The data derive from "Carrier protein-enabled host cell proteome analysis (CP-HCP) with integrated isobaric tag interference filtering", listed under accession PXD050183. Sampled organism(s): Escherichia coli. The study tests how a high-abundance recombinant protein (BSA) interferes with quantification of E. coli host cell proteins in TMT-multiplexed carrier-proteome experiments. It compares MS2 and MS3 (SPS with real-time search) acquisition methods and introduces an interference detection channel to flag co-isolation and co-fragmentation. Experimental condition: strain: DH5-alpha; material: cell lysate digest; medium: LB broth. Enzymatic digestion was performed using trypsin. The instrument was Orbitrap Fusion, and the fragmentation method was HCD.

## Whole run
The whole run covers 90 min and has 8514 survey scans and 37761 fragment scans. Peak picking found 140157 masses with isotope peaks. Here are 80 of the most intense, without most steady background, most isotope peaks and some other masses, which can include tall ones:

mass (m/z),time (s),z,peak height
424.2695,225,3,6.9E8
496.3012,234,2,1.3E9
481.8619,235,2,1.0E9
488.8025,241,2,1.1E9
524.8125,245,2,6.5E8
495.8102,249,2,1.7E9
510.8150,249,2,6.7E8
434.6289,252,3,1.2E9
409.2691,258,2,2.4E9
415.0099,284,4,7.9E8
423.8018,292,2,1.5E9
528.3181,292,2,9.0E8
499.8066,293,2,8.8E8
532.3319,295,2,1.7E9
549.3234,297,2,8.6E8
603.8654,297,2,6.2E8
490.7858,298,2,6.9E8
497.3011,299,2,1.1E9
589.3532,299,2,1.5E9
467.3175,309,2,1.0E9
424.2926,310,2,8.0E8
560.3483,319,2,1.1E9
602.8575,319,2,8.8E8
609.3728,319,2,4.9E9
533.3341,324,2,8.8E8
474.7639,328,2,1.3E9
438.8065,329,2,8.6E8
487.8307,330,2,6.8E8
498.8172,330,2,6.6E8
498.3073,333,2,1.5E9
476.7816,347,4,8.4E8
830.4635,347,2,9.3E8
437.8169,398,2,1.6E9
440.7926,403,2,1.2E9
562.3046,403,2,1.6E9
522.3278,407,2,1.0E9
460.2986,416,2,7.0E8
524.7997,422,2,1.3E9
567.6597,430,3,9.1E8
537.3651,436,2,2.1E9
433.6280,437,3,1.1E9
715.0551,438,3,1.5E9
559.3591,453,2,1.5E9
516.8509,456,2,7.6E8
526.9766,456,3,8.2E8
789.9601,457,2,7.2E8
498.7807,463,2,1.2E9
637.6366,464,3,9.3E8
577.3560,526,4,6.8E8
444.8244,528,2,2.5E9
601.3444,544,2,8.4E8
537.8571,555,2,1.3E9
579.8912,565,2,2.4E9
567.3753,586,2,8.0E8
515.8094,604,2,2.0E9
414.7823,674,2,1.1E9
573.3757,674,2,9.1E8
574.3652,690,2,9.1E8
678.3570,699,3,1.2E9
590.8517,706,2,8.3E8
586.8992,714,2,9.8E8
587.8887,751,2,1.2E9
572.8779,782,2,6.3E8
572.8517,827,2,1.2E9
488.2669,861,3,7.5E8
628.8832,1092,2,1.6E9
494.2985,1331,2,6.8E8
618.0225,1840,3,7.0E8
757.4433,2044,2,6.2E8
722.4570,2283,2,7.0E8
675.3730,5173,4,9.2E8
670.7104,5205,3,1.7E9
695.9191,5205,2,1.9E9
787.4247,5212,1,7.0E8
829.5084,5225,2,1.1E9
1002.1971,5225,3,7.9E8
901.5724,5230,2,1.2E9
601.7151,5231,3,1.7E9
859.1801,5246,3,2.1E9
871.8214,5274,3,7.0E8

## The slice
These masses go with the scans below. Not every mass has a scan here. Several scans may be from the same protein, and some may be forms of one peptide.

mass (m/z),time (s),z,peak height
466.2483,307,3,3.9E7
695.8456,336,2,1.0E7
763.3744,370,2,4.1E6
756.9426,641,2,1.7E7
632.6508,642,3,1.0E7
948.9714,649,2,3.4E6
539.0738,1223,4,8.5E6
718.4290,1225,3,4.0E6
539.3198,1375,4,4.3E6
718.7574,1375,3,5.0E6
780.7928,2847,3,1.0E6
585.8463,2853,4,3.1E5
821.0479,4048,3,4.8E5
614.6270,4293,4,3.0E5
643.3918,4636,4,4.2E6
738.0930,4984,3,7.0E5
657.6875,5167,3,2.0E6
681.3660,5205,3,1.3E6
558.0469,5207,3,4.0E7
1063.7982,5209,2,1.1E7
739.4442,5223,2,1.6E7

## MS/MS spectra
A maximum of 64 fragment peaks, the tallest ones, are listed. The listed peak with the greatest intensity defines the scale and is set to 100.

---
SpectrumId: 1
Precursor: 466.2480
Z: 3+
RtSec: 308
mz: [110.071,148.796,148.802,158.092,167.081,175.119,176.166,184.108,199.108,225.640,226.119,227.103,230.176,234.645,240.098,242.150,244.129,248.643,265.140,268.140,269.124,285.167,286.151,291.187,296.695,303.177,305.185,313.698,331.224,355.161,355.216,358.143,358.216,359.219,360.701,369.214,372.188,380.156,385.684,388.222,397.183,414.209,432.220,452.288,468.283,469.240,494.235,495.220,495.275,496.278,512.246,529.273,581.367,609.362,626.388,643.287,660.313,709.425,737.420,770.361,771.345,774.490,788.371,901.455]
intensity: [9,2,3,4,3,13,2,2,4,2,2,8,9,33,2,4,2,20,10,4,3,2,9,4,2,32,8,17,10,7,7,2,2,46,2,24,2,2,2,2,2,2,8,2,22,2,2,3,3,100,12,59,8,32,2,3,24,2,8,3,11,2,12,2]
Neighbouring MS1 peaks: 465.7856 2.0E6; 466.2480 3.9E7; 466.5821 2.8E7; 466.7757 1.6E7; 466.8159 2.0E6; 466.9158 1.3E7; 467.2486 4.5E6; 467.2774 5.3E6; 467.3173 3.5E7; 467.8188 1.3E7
Peptide: [TMT6plex]-EHLQMPEQR (prob. 99%)
Ion assignments: 529.273 y4+; 303.177 y2+; 609.362 b3+; 660.313 y5+; 369.214 b4++; 248.643 b2++; 175.119 y1+; 788.371 y6+; 512.246 y4-NH3+; 771.345 y6-NH3+; 265.140 y4++; 110.071 imm(H); 286.151 y2-NH3+; 737.420 b4+; 432.220 y3+; 581.367 a3+; 227.103 int PE; 305.185 b3++; 355.161 int PEQ; 199.108 int PE-CO; 242.150 int LQ; 158.092 y1-NH3+; 770.361 y6-H2O+; 643.287 y5-NH3+; 414.209 y3-H2O+; 901.455 y7+; 285.167 y2-H2O+; 358.143 int MPE; 360.701 b4-NH3++; 385.684 y6-H2O++

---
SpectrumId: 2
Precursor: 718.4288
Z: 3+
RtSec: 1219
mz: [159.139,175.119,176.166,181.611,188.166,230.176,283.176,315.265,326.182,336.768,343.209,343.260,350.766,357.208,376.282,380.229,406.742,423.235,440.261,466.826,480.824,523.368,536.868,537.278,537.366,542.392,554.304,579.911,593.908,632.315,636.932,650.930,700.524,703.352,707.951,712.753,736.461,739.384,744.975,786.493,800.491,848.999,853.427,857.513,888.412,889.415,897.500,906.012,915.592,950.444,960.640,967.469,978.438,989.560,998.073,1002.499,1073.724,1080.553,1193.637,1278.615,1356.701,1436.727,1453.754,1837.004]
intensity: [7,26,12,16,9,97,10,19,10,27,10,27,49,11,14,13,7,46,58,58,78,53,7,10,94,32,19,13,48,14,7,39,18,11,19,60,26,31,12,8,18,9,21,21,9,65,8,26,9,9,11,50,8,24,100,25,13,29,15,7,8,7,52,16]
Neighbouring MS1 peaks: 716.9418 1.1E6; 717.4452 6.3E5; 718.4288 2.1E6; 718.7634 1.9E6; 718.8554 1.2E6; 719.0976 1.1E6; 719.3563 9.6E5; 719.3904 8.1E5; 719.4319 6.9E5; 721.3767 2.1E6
Peptide: [TMT6plex]-IK[TMT6plex]PYLLNNGQNPPAR (prob. 99%)
Ion assignments: 537.366 b5++; 480.824 b4++; 712.753 parent-NH3+++; 440.261 y4+; 1453.754 y13+; 967.469 y9+; 350.766 b2++; 593.908 b6++; 423.235 y4-NH3+; 650.930 b7++; 739.384 y7+; 1080.553 y10+; 343.260 b1+; 175.119 y1+; 906.012 y14++; 736.461 b9++; 853.427 y8+; 857.513 b11++; 554.304 y5+; 707.951 b8++; 315.265 a1+; 800.491 b10++; 700.524 b2+; 1193.637 y11+; 1073.724 b5+; 960.640 b4+; 343.209 y3+; 537.278 y5-NH3+; 326.182 y3-NH3+; 950.444 y9-NH3+; 848.999 b11-NH3++; 897.500 y14-NH3++; 1356.701 y12+; 1436.727 y13-NH3+

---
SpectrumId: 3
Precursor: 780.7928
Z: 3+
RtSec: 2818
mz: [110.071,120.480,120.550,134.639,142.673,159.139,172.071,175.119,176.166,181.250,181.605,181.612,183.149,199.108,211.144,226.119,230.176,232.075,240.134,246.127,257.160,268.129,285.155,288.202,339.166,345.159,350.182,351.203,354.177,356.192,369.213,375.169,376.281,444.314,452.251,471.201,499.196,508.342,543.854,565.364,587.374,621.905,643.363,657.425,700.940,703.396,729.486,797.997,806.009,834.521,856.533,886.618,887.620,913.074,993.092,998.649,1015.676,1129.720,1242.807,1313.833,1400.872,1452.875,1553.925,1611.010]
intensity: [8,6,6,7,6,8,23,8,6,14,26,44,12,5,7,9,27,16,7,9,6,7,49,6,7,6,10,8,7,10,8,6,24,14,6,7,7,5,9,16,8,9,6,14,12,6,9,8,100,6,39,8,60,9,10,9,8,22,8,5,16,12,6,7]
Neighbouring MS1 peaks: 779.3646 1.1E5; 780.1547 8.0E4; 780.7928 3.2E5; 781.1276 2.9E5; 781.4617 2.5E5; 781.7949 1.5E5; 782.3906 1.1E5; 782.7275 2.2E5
Peptide: NGLAC[Carbamidomethyl]ITPISALNQPGK[TMT6plex]K[TMT6plex] (prob. 99%)
Ion assignments: 806.009 y11++; 887.620 y4+; 285.155 b3+; 856.533 y12++; 376.281 y1+; 172.071 b2+; 1129.720 y6+; 1400.872 y9+; 565.364 y6++; 232.075 int AC[Carbamidomethyl]; 444.314 y4++; 657.425 y8++; 183.149 int PI-CO; 700.940 y9++; 993.092 y14++; 356.192 b4+; 913.074 y13++; 621.905 y7++; 226.119 int QP; 998.649 y5-NH3+; 1242.807 y7+; 1015.676 y5+; 211.144 int PI; 1611.010 y11+; 499.196 b5-NH3+; 268.129 b3-NH3+; 339.166 b4-NH3+; 345.159 int LAC[Carbamidomethyl]; 257.160 a3+; 199.108 int TP; 508.342 y5++; 1313.833 y8+

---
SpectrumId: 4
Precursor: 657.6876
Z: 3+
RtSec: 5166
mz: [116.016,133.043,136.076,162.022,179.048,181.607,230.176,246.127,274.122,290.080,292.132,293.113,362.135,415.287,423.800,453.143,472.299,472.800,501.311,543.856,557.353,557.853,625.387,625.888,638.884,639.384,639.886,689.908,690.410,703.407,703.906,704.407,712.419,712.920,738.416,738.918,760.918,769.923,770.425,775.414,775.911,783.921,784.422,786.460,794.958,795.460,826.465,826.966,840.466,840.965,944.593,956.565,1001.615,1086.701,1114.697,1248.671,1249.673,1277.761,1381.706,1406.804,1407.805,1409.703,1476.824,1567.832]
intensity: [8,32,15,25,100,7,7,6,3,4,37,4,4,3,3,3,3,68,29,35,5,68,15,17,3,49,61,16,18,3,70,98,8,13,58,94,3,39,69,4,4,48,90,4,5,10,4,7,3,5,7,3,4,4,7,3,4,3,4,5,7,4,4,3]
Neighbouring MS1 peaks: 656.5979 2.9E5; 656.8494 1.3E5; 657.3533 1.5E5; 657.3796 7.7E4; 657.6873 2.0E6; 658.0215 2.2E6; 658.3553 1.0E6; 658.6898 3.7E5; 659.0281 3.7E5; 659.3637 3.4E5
Peptide: [TMT6plex]-EK[TMT6plex]LDGLYEC[Carbamidomethyl]ILC[Carbamidomethyl] (prob. 98%)
Ion assignments: 179.048 y1+; 704.407 b8++ 13C; 784.422 b9++ 13C; 703.906 b8++; 557.853 b6++; 472.800 b4++; 639.886 b7++ 13C; 639.384 b7++; 783.921 b9++; 292.132 y2+; 133.043 imm(C(cam)); 501.311 b5++; 136.076 imm(Y); 1407.805 b8+ 13C; 1114.697 b6+; 944.593 b4+; 1406.804 b8+; 840.965 b10++ 13C; 775.911 b9-NH3++ 13C; 1001.615 b5+; 775.414 b9-NH3++; 1086.701 a6+; 1277.761 b7+; 415.287 b3++; 274.122 y2-H2O+; 840.466 b10++

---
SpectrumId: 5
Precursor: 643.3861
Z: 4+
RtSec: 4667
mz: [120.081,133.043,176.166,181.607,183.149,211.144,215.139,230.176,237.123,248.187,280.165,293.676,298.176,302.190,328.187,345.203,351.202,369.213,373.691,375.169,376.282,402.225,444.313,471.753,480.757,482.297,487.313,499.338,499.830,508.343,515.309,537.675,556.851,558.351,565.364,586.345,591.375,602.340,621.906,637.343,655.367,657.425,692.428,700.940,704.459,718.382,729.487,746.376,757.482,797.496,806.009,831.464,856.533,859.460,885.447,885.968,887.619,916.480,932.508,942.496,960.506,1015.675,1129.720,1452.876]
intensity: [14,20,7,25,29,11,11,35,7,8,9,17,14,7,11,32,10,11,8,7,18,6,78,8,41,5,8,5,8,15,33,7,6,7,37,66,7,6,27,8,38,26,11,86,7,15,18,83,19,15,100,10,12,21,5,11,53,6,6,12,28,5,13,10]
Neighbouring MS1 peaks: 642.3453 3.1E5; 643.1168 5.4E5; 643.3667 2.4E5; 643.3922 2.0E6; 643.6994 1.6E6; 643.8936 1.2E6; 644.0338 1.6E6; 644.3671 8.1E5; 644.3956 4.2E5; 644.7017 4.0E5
Against scan 3, the neutral mass is about 230.16 Da heavier. Shared peaks include that scan's y5++, y6+, y6++, y7++, y8++, y9++, y11++ and y12++. Shifted by that mass: scan 3's b2+ to 402.225, b3+ to 515.309, b4+ to 586.345.
Peptide: [TMT6plex]-N[Deamidated]GLAC[Carbamidomethyl]ITPISALNQPGK[TMT6plex]K[TMT6plex] (prob. 99%)
Ion assignments: 806.009 y11++; 700.940 y9++; 746.376 b5+; 444.313 y4++; 586.345 b4+; 887.619 y4+; 565.364 y6++; 515.309 b3+; 345.203 b1+; 960.506 b7+; 621.906 y7++; 657.425 y8++; 859.460 b6+; 133.043 imm(C(cam)); 757.482 y10++; 376.282 y1+; 508.343 y5++; 718.382 a5+; 797.496 y11-NH3++; 1129.720 y6+; 942.496 b7-H2O+; 856.533 y12++; 692.428 y9-NH3++; 831.464 a6+; 487.313 a3+; 499.830 y5-NH3++; 558.351 a4+; 537.675 y11+++; 556.851 y6-NH3++; 402.225 b2+; 1015.675 y5+

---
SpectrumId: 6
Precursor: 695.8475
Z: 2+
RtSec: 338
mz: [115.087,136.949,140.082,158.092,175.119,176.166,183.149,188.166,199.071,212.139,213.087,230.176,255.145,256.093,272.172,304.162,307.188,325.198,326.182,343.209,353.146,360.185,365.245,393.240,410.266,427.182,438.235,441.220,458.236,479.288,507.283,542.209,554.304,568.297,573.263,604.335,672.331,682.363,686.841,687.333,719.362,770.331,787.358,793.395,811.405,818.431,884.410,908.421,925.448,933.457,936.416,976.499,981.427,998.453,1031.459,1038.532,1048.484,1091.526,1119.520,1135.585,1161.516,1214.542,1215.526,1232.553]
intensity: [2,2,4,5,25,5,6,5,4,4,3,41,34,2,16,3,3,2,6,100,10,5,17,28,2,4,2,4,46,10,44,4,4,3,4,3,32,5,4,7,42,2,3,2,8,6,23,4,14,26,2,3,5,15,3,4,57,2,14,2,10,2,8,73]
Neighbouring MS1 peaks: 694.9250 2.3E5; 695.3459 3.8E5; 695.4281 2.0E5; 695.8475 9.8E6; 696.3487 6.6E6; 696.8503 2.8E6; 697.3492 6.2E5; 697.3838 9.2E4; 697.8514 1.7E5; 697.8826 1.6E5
Peptide: [TMT6plex]-YNPDVDDAPR (prob. 99%)
Ion assignments: 343.209 y3+; 1048.484 b7+; 458.236 y4+; 719.362 b4+; 255.145 y2-NH3+; 672.331 y6+; 933.457 b6+; 175.119 y1+; 884.410 y8+; 272.172 y2+; 998.453 y9+; 1119.520 b8+; 687.333 parent-NH3++; 818.431 b5+; 326.182 y3-NH3+; 158.092 y1-NH3+; 981.427 y9-NH3+; 686.841 parent-H2O++; 573.263 y5+; 427.182 int PDVD; 542.209 int PDVDD; 213.087 int PD; 604.335 b3+; 787.358 y7+; 1031.459 b7-NH3+; 770.331 y7-NH3+; 325.198 y3-H2O+; 1091.526 a8+

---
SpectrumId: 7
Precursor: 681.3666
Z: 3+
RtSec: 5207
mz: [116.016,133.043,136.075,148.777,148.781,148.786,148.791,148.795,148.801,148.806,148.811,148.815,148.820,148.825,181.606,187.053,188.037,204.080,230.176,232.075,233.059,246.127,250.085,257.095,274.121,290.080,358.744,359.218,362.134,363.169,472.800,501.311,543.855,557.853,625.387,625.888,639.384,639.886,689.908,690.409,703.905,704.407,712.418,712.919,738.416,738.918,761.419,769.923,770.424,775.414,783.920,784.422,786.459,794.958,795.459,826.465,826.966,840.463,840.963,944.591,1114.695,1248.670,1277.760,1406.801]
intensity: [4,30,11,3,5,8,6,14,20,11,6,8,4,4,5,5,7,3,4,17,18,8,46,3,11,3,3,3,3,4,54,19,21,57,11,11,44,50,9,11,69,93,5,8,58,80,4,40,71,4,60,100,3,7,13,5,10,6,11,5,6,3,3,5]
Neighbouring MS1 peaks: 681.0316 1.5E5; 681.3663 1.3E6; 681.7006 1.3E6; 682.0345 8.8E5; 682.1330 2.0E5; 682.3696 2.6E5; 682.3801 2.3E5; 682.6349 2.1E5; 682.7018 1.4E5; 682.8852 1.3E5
Relative to scan 4, the neutral mass is about 71.04 Da heavier. The peaks in common include that scan's b6+, b6++, b7+, b7++, b8+, b8++, b9++ and b10++. Moved by the same mass: that scan's y1+ to 250.085 (y2+ here), y2+ to 363.169 (y3+ here).
Peptide: [TMT6plex]-EK[TMT6plex]LDGLYEC[Carbamidomethyl]ILC[Carbamidomethyl]A (prob. 99%)
Ion assignments: 784.422 b9++ 13C; 704.407 b8++ 13C; 703.905 b8++; 783.920 b9++; 557.853 b6++; 472.800 b4++; 639.886 b7++ 13C; 250.085 y2+; 639.384 b7++; 133.043 imm(C(cam)); 501.311 b5++; 232.075 y2-H2O+; 136.075 imm(Y); 840.963 b10++ 13C; 1114.695 b6+; 840.463 b10++; 1406.801 b8+; 944.591 b4+; 363.169 y3+; 775.414 b9-NH3++; 1277.760 b7+; 359.218 b1+; 358.744 b2++

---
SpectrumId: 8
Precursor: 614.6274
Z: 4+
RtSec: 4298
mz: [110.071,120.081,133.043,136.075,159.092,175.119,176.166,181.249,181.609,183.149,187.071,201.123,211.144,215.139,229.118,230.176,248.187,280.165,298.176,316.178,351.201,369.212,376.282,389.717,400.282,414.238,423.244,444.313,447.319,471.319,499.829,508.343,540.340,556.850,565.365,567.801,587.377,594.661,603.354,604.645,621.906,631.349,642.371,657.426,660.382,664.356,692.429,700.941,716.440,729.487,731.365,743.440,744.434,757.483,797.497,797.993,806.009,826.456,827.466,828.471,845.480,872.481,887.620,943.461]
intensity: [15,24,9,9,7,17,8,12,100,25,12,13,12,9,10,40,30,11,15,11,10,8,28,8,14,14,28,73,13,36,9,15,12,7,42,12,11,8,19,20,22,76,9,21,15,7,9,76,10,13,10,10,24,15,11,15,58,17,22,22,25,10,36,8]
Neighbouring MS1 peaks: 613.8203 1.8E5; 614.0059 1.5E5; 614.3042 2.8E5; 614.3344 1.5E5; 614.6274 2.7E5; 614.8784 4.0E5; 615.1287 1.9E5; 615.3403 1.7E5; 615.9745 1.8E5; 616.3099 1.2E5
Against scan 3, this peptide measures about 115.12 Da heavier. The peaks in common include that scan's y4+, y4++, y5++, y6++, y7++, y8++, y9++ and y11++. Shifted by that mass: that scan's b3+ to 400.282 (b2+ here), b4+ to 471.319 (b3+ here).
Peptide: [TMT6plex]-GLAC[Carbamidomethyl]ITPISALNQPGK[TMT6plex]K[TMT6plex] (prob. 99%)
Ion assignments: 700.941 y9++; 631.349 b4+; 444.313 y4++; 806.009 y11++; 565.365 y6++; 471.319 b3+; 887.620 y4+; 376.282 y1+; 845.480 b6+; 744.434 b5+; 828.471 b6-H2O+ 13C; 621.906 y7++; 827.466 b6-H2O+; 657.426 y8++; 603.354 a4+; 797.993 y11-NH3++ 13C; 508.343 y5++; 757.483 y10++; 400.282 b2+; 797.497 y11-NH3++; 716.440 a5+; 133.043 imm(C(cam)); 692.429 y9-NH3++; 499.829 y5-NH3++; 556.850 y6-NH3++

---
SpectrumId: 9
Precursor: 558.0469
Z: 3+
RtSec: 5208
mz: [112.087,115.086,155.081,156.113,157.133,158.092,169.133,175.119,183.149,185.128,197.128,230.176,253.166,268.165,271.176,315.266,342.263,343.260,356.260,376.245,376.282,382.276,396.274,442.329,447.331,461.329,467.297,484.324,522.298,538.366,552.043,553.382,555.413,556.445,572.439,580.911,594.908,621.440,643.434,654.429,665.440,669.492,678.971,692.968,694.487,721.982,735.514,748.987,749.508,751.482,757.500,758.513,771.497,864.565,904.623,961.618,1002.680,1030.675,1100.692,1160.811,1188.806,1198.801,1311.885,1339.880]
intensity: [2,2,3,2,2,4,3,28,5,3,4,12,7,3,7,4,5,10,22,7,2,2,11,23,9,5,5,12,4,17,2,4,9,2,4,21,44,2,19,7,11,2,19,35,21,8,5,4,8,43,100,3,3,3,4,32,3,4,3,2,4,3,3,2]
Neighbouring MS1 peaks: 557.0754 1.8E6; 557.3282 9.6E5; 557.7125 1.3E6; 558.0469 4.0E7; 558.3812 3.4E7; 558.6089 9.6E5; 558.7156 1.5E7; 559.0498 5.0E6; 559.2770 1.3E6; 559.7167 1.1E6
Peptide: [TMT6plex]-IVIRPLPGLPVIR (prob. 99%)
Ion assignments: 594.908 b9++; 751.482 y7+; 692.968 b11++; 961.618 y9+; 175.119 y1+; 442.329 b2+; 356.260 b4++; 694.487 b4-NH3+; 643.434 b10++; 538.366 b8++; 484.324 y4+; 665.440 y12++; 396.274 b5-NH3++; 343.260 b1+; 555.413 b3+; 749.508 b12++; 654.429 y6+; 376.245 y7++; 271.176 y2-NH3+; 461.329 b6++; 467.297 y4-NH3+; 315.266 a1+; 904.623 b6-NH3+; 197.128 int PV; 1188.806 b9+; 158.092 y1-NH3+; 169.133 int PV-CO; 155.081 int PG; 268.165 int LPG; 1100.692 y10-NH3+; 864.565 y8+; 552.043 parent-H2O+++; 112.087 imm(R-NH3); 1160.811 a9+

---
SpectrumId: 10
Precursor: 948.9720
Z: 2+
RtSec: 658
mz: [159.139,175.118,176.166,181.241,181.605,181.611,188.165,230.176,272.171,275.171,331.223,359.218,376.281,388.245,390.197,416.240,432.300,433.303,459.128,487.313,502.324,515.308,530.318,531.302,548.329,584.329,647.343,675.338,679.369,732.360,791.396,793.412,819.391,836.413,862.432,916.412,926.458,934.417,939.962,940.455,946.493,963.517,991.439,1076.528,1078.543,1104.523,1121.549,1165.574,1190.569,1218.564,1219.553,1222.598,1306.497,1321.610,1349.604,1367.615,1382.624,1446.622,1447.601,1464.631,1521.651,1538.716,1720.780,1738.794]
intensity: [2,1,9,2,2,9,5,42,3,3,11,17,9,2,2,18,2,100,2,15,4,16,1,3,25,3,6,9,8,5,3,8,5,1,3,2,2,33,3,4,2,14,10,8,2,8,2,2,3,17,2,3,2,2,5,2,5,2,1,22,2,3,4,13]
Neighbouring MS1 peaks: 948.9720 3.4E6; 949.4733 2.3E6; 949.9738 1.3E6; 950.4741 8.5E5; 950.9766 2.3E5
Peptide: [TMT6plex]-EGVC[Carbamidomethyl]GSDGLNMN[Deamidated]GK[TMT6plex] (prob. 99%)
Ion assignments: 433.303 y2+; 934.417 b7+; 548.329 y3+; 1464.631 b12+; 416.240 b2+; 359.218 b1+; 1218.564 b10+; 515.308 b3+; 487.313 a3+; 963.517 y7+; 331.223 a1+; 991.439 b8+; 376.281 y1+; 675.338 b4+; 679.369 y4+; 793.412 y5+; 1104.523 b9+; 1076.528 a9+; 647.343 a4+; 732.360 b5+; 819.391 b6+; 1349.604 b11+; 1382.624 y11+; 940.455 parent-NH3++; 1222.598 y10+; 1538.716 y13+; 791.396 a6+; 531.302 y3-NH3+; 939.962 parent-H2O++; 1190.569 a10+; 1078.543 y8+; 1165.574 y9+; 388.245 a2+; 1321.610 a11+; 1521.651 b13+; 946.493 y7-NH3+; 1446.622 b12-H2O+; 916.412 b7-H2O+; 1447.601 b12-NH3+; 530.318 y3-H2O+

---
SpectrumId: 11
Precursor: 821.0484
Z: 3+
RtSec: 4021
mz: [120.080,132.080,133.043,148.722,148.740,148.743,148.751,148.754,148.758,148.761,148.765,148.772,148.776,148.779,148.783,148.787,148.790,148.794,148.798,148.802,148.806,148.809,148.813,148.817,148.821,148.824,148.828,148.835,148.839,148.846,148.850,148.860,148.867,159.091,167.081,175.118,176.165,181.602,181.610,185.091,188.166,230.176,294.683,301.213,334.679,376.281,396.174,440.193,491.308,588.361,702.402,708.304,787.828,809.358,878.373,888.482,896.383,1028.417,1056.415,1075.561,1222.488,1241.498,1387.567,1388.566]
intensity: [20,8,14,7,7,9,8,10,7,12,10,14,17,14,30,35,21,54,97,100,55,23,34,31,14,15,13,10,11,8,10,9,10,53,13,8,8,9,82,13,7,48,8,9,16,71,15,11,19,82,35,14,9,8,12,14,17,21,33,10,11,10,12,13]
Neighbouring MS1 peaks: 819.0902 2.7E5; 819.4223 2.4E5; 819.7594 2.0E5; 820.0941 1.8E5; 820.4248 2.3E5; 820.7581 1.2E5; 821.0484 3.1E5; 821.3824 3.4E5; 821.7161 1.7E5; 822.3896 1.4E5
Peptide: [TMT6plex]-AC[Carbamidomethyl]C[Carbamidomethyl]STSC[Carbamidomethyl]PSFWWNPDK[TMT6plex] (prob. 99%)
Ion assignments: 588.361 y3+; 376.281 y1+; 159.091 imm(W); 702.402 y4+; 1056.415 b7+; 1028.417 a7+; 120.080 imm(F); 491.308 y2+; 896.383 b6+; 888.482 y5+; 708.304 b4+; 133.043 imm(C(cam)); 1388.566 b10+ 13C; 878.373 b6-H2O+; 1387.567 b10+; 1222.488 b9-H2O+; 301.213 b1+; 809.358 b5+; 294.683 y3++

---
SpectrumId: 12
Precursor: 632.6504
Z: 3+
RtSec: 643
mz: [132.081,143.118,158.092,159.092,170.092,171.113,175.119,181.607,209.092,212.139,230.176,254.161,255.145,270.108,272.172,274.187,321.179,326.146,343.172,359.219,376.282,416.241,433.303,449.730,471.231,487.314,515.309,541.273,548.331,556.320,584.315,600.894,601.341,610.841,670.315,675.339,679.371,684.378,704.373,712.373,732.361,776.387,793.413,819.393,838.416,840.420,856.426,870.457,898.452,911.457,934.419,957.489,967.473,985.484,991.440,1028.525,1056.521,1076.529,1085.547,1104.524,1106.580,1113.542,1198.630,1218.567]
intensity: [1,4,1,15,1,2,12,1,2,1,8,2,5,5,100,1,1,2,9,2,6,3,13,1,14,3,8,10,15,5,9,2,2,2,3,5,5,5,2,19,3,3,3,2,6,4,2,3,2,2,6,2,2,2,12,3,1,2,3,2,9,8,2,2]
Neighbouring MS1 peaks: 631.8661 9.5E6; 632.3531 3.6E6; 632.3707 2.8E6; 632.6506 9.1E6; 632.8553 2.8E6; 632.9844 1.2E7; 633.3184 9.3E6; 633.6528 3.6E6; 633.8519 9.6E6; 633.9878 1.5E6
Compared with scan 10, this peptide measures about 1.00 Da lighter. Shared peaks include that scan's b5+, b6+, b7+, b8+, b9+, b10+, y1+ and y2+.
Peptide: [TMT6plex]-EGVC[Carbamidomethyl]GSDGLNMNGK[TMT6plex] (prob. 99%)
Ion assignments: 433.303 y2+; 991.440 b8+; 515.309 b3+; 934.419 b7+; 376.282 y1+; 675.339 b4+; 732.361 b5+; 487.314 a3+; 416.241 b2+; 359.219 b1+; 1076.529 a9+; 1104.524 b9+; 819.393 b6+; 1218.567 b10+

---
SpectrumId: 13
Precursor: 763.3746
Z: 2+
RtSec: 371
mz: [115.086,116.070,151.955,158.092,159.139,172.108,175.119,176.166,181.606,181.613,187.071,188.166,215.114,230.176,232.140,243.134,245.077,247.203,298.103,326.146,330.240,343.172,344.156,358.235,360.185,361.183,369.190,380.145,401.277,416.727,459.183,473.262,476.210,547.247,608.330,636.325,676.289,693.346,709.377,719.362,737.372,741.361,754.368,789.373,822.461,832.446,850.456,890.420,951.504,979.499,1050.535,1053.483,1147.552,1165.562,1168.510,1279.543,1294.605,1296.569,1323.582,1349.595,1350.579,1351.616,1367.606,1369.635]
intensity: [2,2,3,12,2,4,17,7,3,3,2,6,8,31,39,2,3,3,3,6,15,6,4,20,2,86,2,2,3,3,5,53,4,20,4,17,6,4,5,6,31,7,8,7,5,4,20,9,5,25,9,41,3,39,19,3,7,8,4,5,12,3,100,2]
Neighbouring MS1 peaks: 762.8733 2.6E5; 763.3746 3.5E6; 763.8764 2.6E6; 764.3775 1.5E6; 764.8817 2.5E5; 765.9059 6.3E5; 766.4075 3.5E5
Peptide: [TMT6plex]-QDYTLEADEGR (prob. 99%)
Ion assignments: 361.183 y3+; 473.262 b2+; 1053.483 y9+; 232.140 y2+; 1165.562 b8+; 737.372 b4+; 979.499 b6+; 547.247 y5+; 358.235 b1+; 850.456 b5+; 1168.510 y10+; 175.119 y1+; 636.325 b3+; 330.240 a1+; 158.092 y1-NH3+; 1050.535 b7+; 890.420 y8+; 215.114 y2-NH3+; 754.368 parent-H2O++; 789.373 y7+; 1294.605 b9+; 719.362 b4-H2O+; 676.289 y6+; 343.172 y3-H2O+; 822.461 a5+; 459.183 y4-NH3+; 951.504 a6+; 608.330 a3+; 476.210 y4+; 832.446 b5-H2O+; 344.156 y3-NH3+; 245.077 int DE; 1147.552 b8-H2O+; 1351.616 b10+; 243.134 int LE; 380.145 int DYT; 187.071 int AD

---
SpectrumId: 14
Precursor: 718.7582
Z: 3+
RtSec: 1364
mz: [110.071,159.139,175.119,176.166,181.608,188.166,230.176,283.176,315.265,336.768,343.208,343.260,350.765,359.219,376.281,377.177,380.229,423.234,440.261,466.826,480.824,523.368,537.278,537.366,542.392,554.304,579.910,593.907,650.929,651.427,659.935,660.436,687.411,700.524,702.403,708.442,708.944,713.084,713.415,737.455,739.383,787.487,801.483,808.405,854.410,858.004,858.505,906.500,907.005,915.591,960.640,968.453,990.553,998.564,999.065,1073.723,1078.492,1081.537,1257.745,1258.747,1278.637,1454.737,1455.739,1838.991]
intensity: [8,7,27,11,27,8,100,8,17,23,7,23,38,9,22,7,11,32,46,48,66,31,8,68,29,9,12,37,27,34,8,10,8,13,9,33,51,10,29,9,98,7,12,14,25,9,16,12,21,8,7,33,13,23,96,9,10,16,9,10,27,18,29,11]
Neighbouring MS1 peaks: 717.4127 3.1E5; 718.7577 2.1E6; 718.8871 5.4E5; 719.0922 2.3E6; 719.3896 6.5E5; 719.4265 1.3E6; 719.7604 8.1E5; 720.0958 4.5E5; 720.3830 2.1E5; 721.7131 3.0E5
Relative to scan 2, this peptide measures about 0.99 Da heavier. Recurring here: scan 2's b5++, b6++, b7++, y1+, y3+, y4+, y5+ and y7+. Moved by the same mass, divided by the ion's charge: scan 2's b8++ to 708.442, b11++ to 858.004, y8+ to 854.410, y9+ to 968.453, y10+ to 1081.537.
Peptide: [TMT6plex]-IK[TMT6plex]PYLLNN[Deamidated]GQNPPAR (prob. 99%)
Ion assignments: 739.383 y7+; 537.366 b5++; 480.824 b4++; 708.944 b8++ 13C; 440.261 y4+; 350.765 b2++; 593.907 b6++; 651.427 b7++ 13C; 708.442 b8++; 968.453 y9+; 423.234 y4-NH3+; 1455.739 y13+ 13C; 175.119 y1+; 650.929 b7++; 854.410 y8+; 343.260 b1+; 907.005 y14++ 13C; 1454.737 y13+; 315.265 a1+; 1081.537 y10+; 858.505 b11++ 13C; 700.524 b2+; 990.553 b14++; 906.500 y14++; 713.084 parent-NH3+++; 554.304 y5+; 858.004 b11++; 1073.723 b5+; 537.278 y5-NH3+; 343.208 y3+; 960.640 b4+

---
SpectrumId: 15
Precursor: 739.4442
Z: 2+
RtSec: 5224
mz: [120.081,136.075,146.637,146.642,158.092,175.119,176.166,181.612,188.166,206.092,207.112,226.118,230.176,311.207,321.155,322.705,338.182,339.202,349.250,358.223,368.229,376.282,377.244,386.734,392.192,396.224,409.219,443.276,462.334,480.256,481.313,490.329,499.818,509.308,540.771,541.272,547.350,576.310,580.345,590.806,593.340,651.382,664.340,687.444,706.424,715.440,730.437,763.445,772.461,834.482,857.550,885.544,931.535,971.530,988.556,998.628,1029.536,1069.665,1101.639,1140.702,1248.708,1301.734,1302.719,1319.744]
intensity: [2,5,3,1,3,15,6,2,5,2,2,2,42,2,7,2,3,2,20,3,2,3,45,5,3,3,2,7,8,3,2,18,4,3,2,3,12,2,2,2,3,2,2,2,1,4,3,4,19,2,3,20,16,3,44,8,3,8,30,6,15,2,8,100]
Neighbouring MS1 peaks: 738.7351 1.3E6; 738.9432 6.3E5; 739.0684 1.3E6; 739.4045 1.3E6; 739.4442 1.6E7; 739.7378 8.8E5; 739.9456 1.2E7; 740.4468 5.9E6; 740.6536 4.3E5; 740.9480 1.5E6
Peptide: [TMT6plex]-FIGPAGLLAAYR (prob. 99%)
Ion assignments: 988.556 y10+; 1101.639 y11+; 885.544 b7+; 772.461 b6+; 931.535 y9+; 175.119 y1+; 998.628 b8+; 1069.665 b9+; 321.155 y2-NH3+; 1140.702 b10+; 136.075 imm(Y); 763.445 y7+; 715.440 b5+; 158.092 y1-NH3+; 593.340 y5+; 730.437 parent-H2O++; 392.192 y3-NH3+; 857.550 a7+; 480.256 y4+; 971.530 y10-NH3+; 338.182 y2+; 120.081 imm(F); 339.202 int IGPA; 409.219 y3+; 576.310 y5-NH3+; 834.482 y8+; 226.118 int GPA; 706.424 y6+

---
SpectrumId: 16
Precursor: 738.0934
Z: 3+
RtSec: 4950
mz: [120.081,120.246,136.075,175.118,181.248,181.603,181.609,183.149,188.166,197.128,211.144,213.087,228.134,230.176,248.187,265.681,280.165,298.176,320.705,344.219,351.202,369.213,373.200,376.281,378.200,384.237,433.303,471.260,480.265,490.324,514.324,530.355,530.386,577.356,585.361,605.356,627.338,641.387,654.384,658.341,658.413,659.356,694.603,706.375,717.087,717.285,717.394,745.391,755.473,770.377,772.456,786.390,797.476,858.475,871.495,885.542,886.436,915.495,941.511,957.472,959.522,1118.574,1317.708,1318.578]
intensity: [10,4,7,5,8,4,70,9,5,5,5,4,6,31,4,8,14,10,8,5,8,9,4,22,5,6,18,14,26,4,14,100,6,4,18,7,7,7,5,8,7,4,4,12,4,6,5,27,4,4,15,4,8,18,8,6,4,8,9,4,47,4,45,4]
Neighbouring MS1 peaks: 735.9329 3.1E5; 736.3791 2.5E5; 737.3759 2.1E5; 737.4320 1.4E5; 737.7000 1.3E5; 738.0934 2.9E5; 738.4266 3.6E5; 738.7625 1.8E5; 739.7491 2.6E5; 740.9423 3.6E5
Peptide: [TMT6plex]-NGLAC[Carbamidomethyl]ITPISALNQPGK[TMT6plex] (prob. 99%)
Ion assignments: 530.355 y3+; 959.522 b7+; 745.391 b5+; 376.281 y1+; 585.361 b4+; 433.303 y2+; 858.475 b6+; 772.456 y5+; 514.324 b3+; 941.511 b7-H2O+; 265.681 y3++; 641.387 y4-NH3+; 658.413 y4+; 885.542 y6+; 211.144 int PI; 344.219 b1+; 717.394 a5+

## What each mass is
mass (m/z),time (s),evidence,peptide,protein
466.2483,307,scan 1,[TMT6plex]-EHLQMPEQR,sdhB
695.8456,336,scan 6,[TMT6plex]-YNPDVDDAPR,sdhB
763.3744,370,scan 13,[TMT6plex]-QDYTLEADEGR,sdhB
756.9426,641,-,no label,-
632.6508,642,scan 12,[TMT6plex]-EGVC[Carbamidomethyl]GSDGLNMNGK[TMT6plex],sdhB
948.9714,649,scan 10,[TMT6plex]-EGVC[Carbamidomethyl]GSDGLNMN[Deamidated]GK[TMT6plex],sdhB
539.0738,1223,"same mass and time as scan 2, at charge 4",[TMT6plex]-IK[TMT6plex]PYLLNNGQNPPAR,sdhB
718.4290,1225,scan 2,[TMT6plex]-IK[TMT6plex]PYLLNNGQNPPAR,sdhB
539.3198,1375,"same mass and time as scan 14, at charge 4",[TMT6plex]-IK[TMT6plex]PYLLNN[Deamidated]GQNPPAR,sdhB
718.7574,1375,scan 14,[TMT6plex]-IK[TMT6plex]PYLLNN[Deamidated]GQNPPAR,sdhB
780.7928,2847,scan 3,NGLAC[Carbamidomethyl]ITPISALNQPGK[TMT6plex]K[TMT6plex],sdhB
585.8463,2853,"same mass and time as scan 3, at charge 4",NGLAC[Carbamidomethyl]ITPISALNQPGK[TMT6plex]K[TMT6plex],sdhB
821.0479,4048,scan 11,[TMT6plex]-AC[Carbamidomethyl]C[Carbamidomethyl]STSC[Carbamidomethyl]PSFWWNPDK[TMT6plex],sdhB
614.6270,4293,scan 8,[TMT6plex]-GLAC[Carbamidomethyl]ITPISALNQPGK[TMT6plex]K[TMT6plex],sdhB
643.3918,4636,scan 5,[TMT6plex]-N[Deamidated]GLAC[Carbamidomethyl]ITPISALNQPGK[TMT6plex]K[TMT6plex],sdhB
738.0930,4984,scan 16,[TMT6plex]-NGLAC[Carbamidomethyl]ITPISALNQPGK[TMT6plex],sdhB
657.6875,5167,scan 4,[TMT6plex]-EK[TMT6plex]LDGLYEC[Carbamidomethyl]ILC[Carbamidomethyl],sdhB
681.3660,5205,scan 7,[TMT6plex]-EK[TMT6plex]LDGLYEC[Carbamidomethyl]ILC[Carbamidomethyl]A,sdhB
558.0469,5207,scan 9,[TMT6plex]-IVIRPLPGLPVIR,sdhB
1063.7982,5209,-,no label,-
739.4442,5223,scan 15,[TMT6plex]-FIGPAGLLAAYR,sdhB

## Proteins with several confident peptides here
- Scans 1, 2, 3, 4, 5, 6, 7, 8, 9, 10, 11, 12, 13, 14, 15 and 16: 13 peptides of Succinate dehydrogenase iron-sulfur subunit (sdhB, P07014). These scans cover residues 10-19, 21-31, 57-101 and 117-180 of its 238 residues.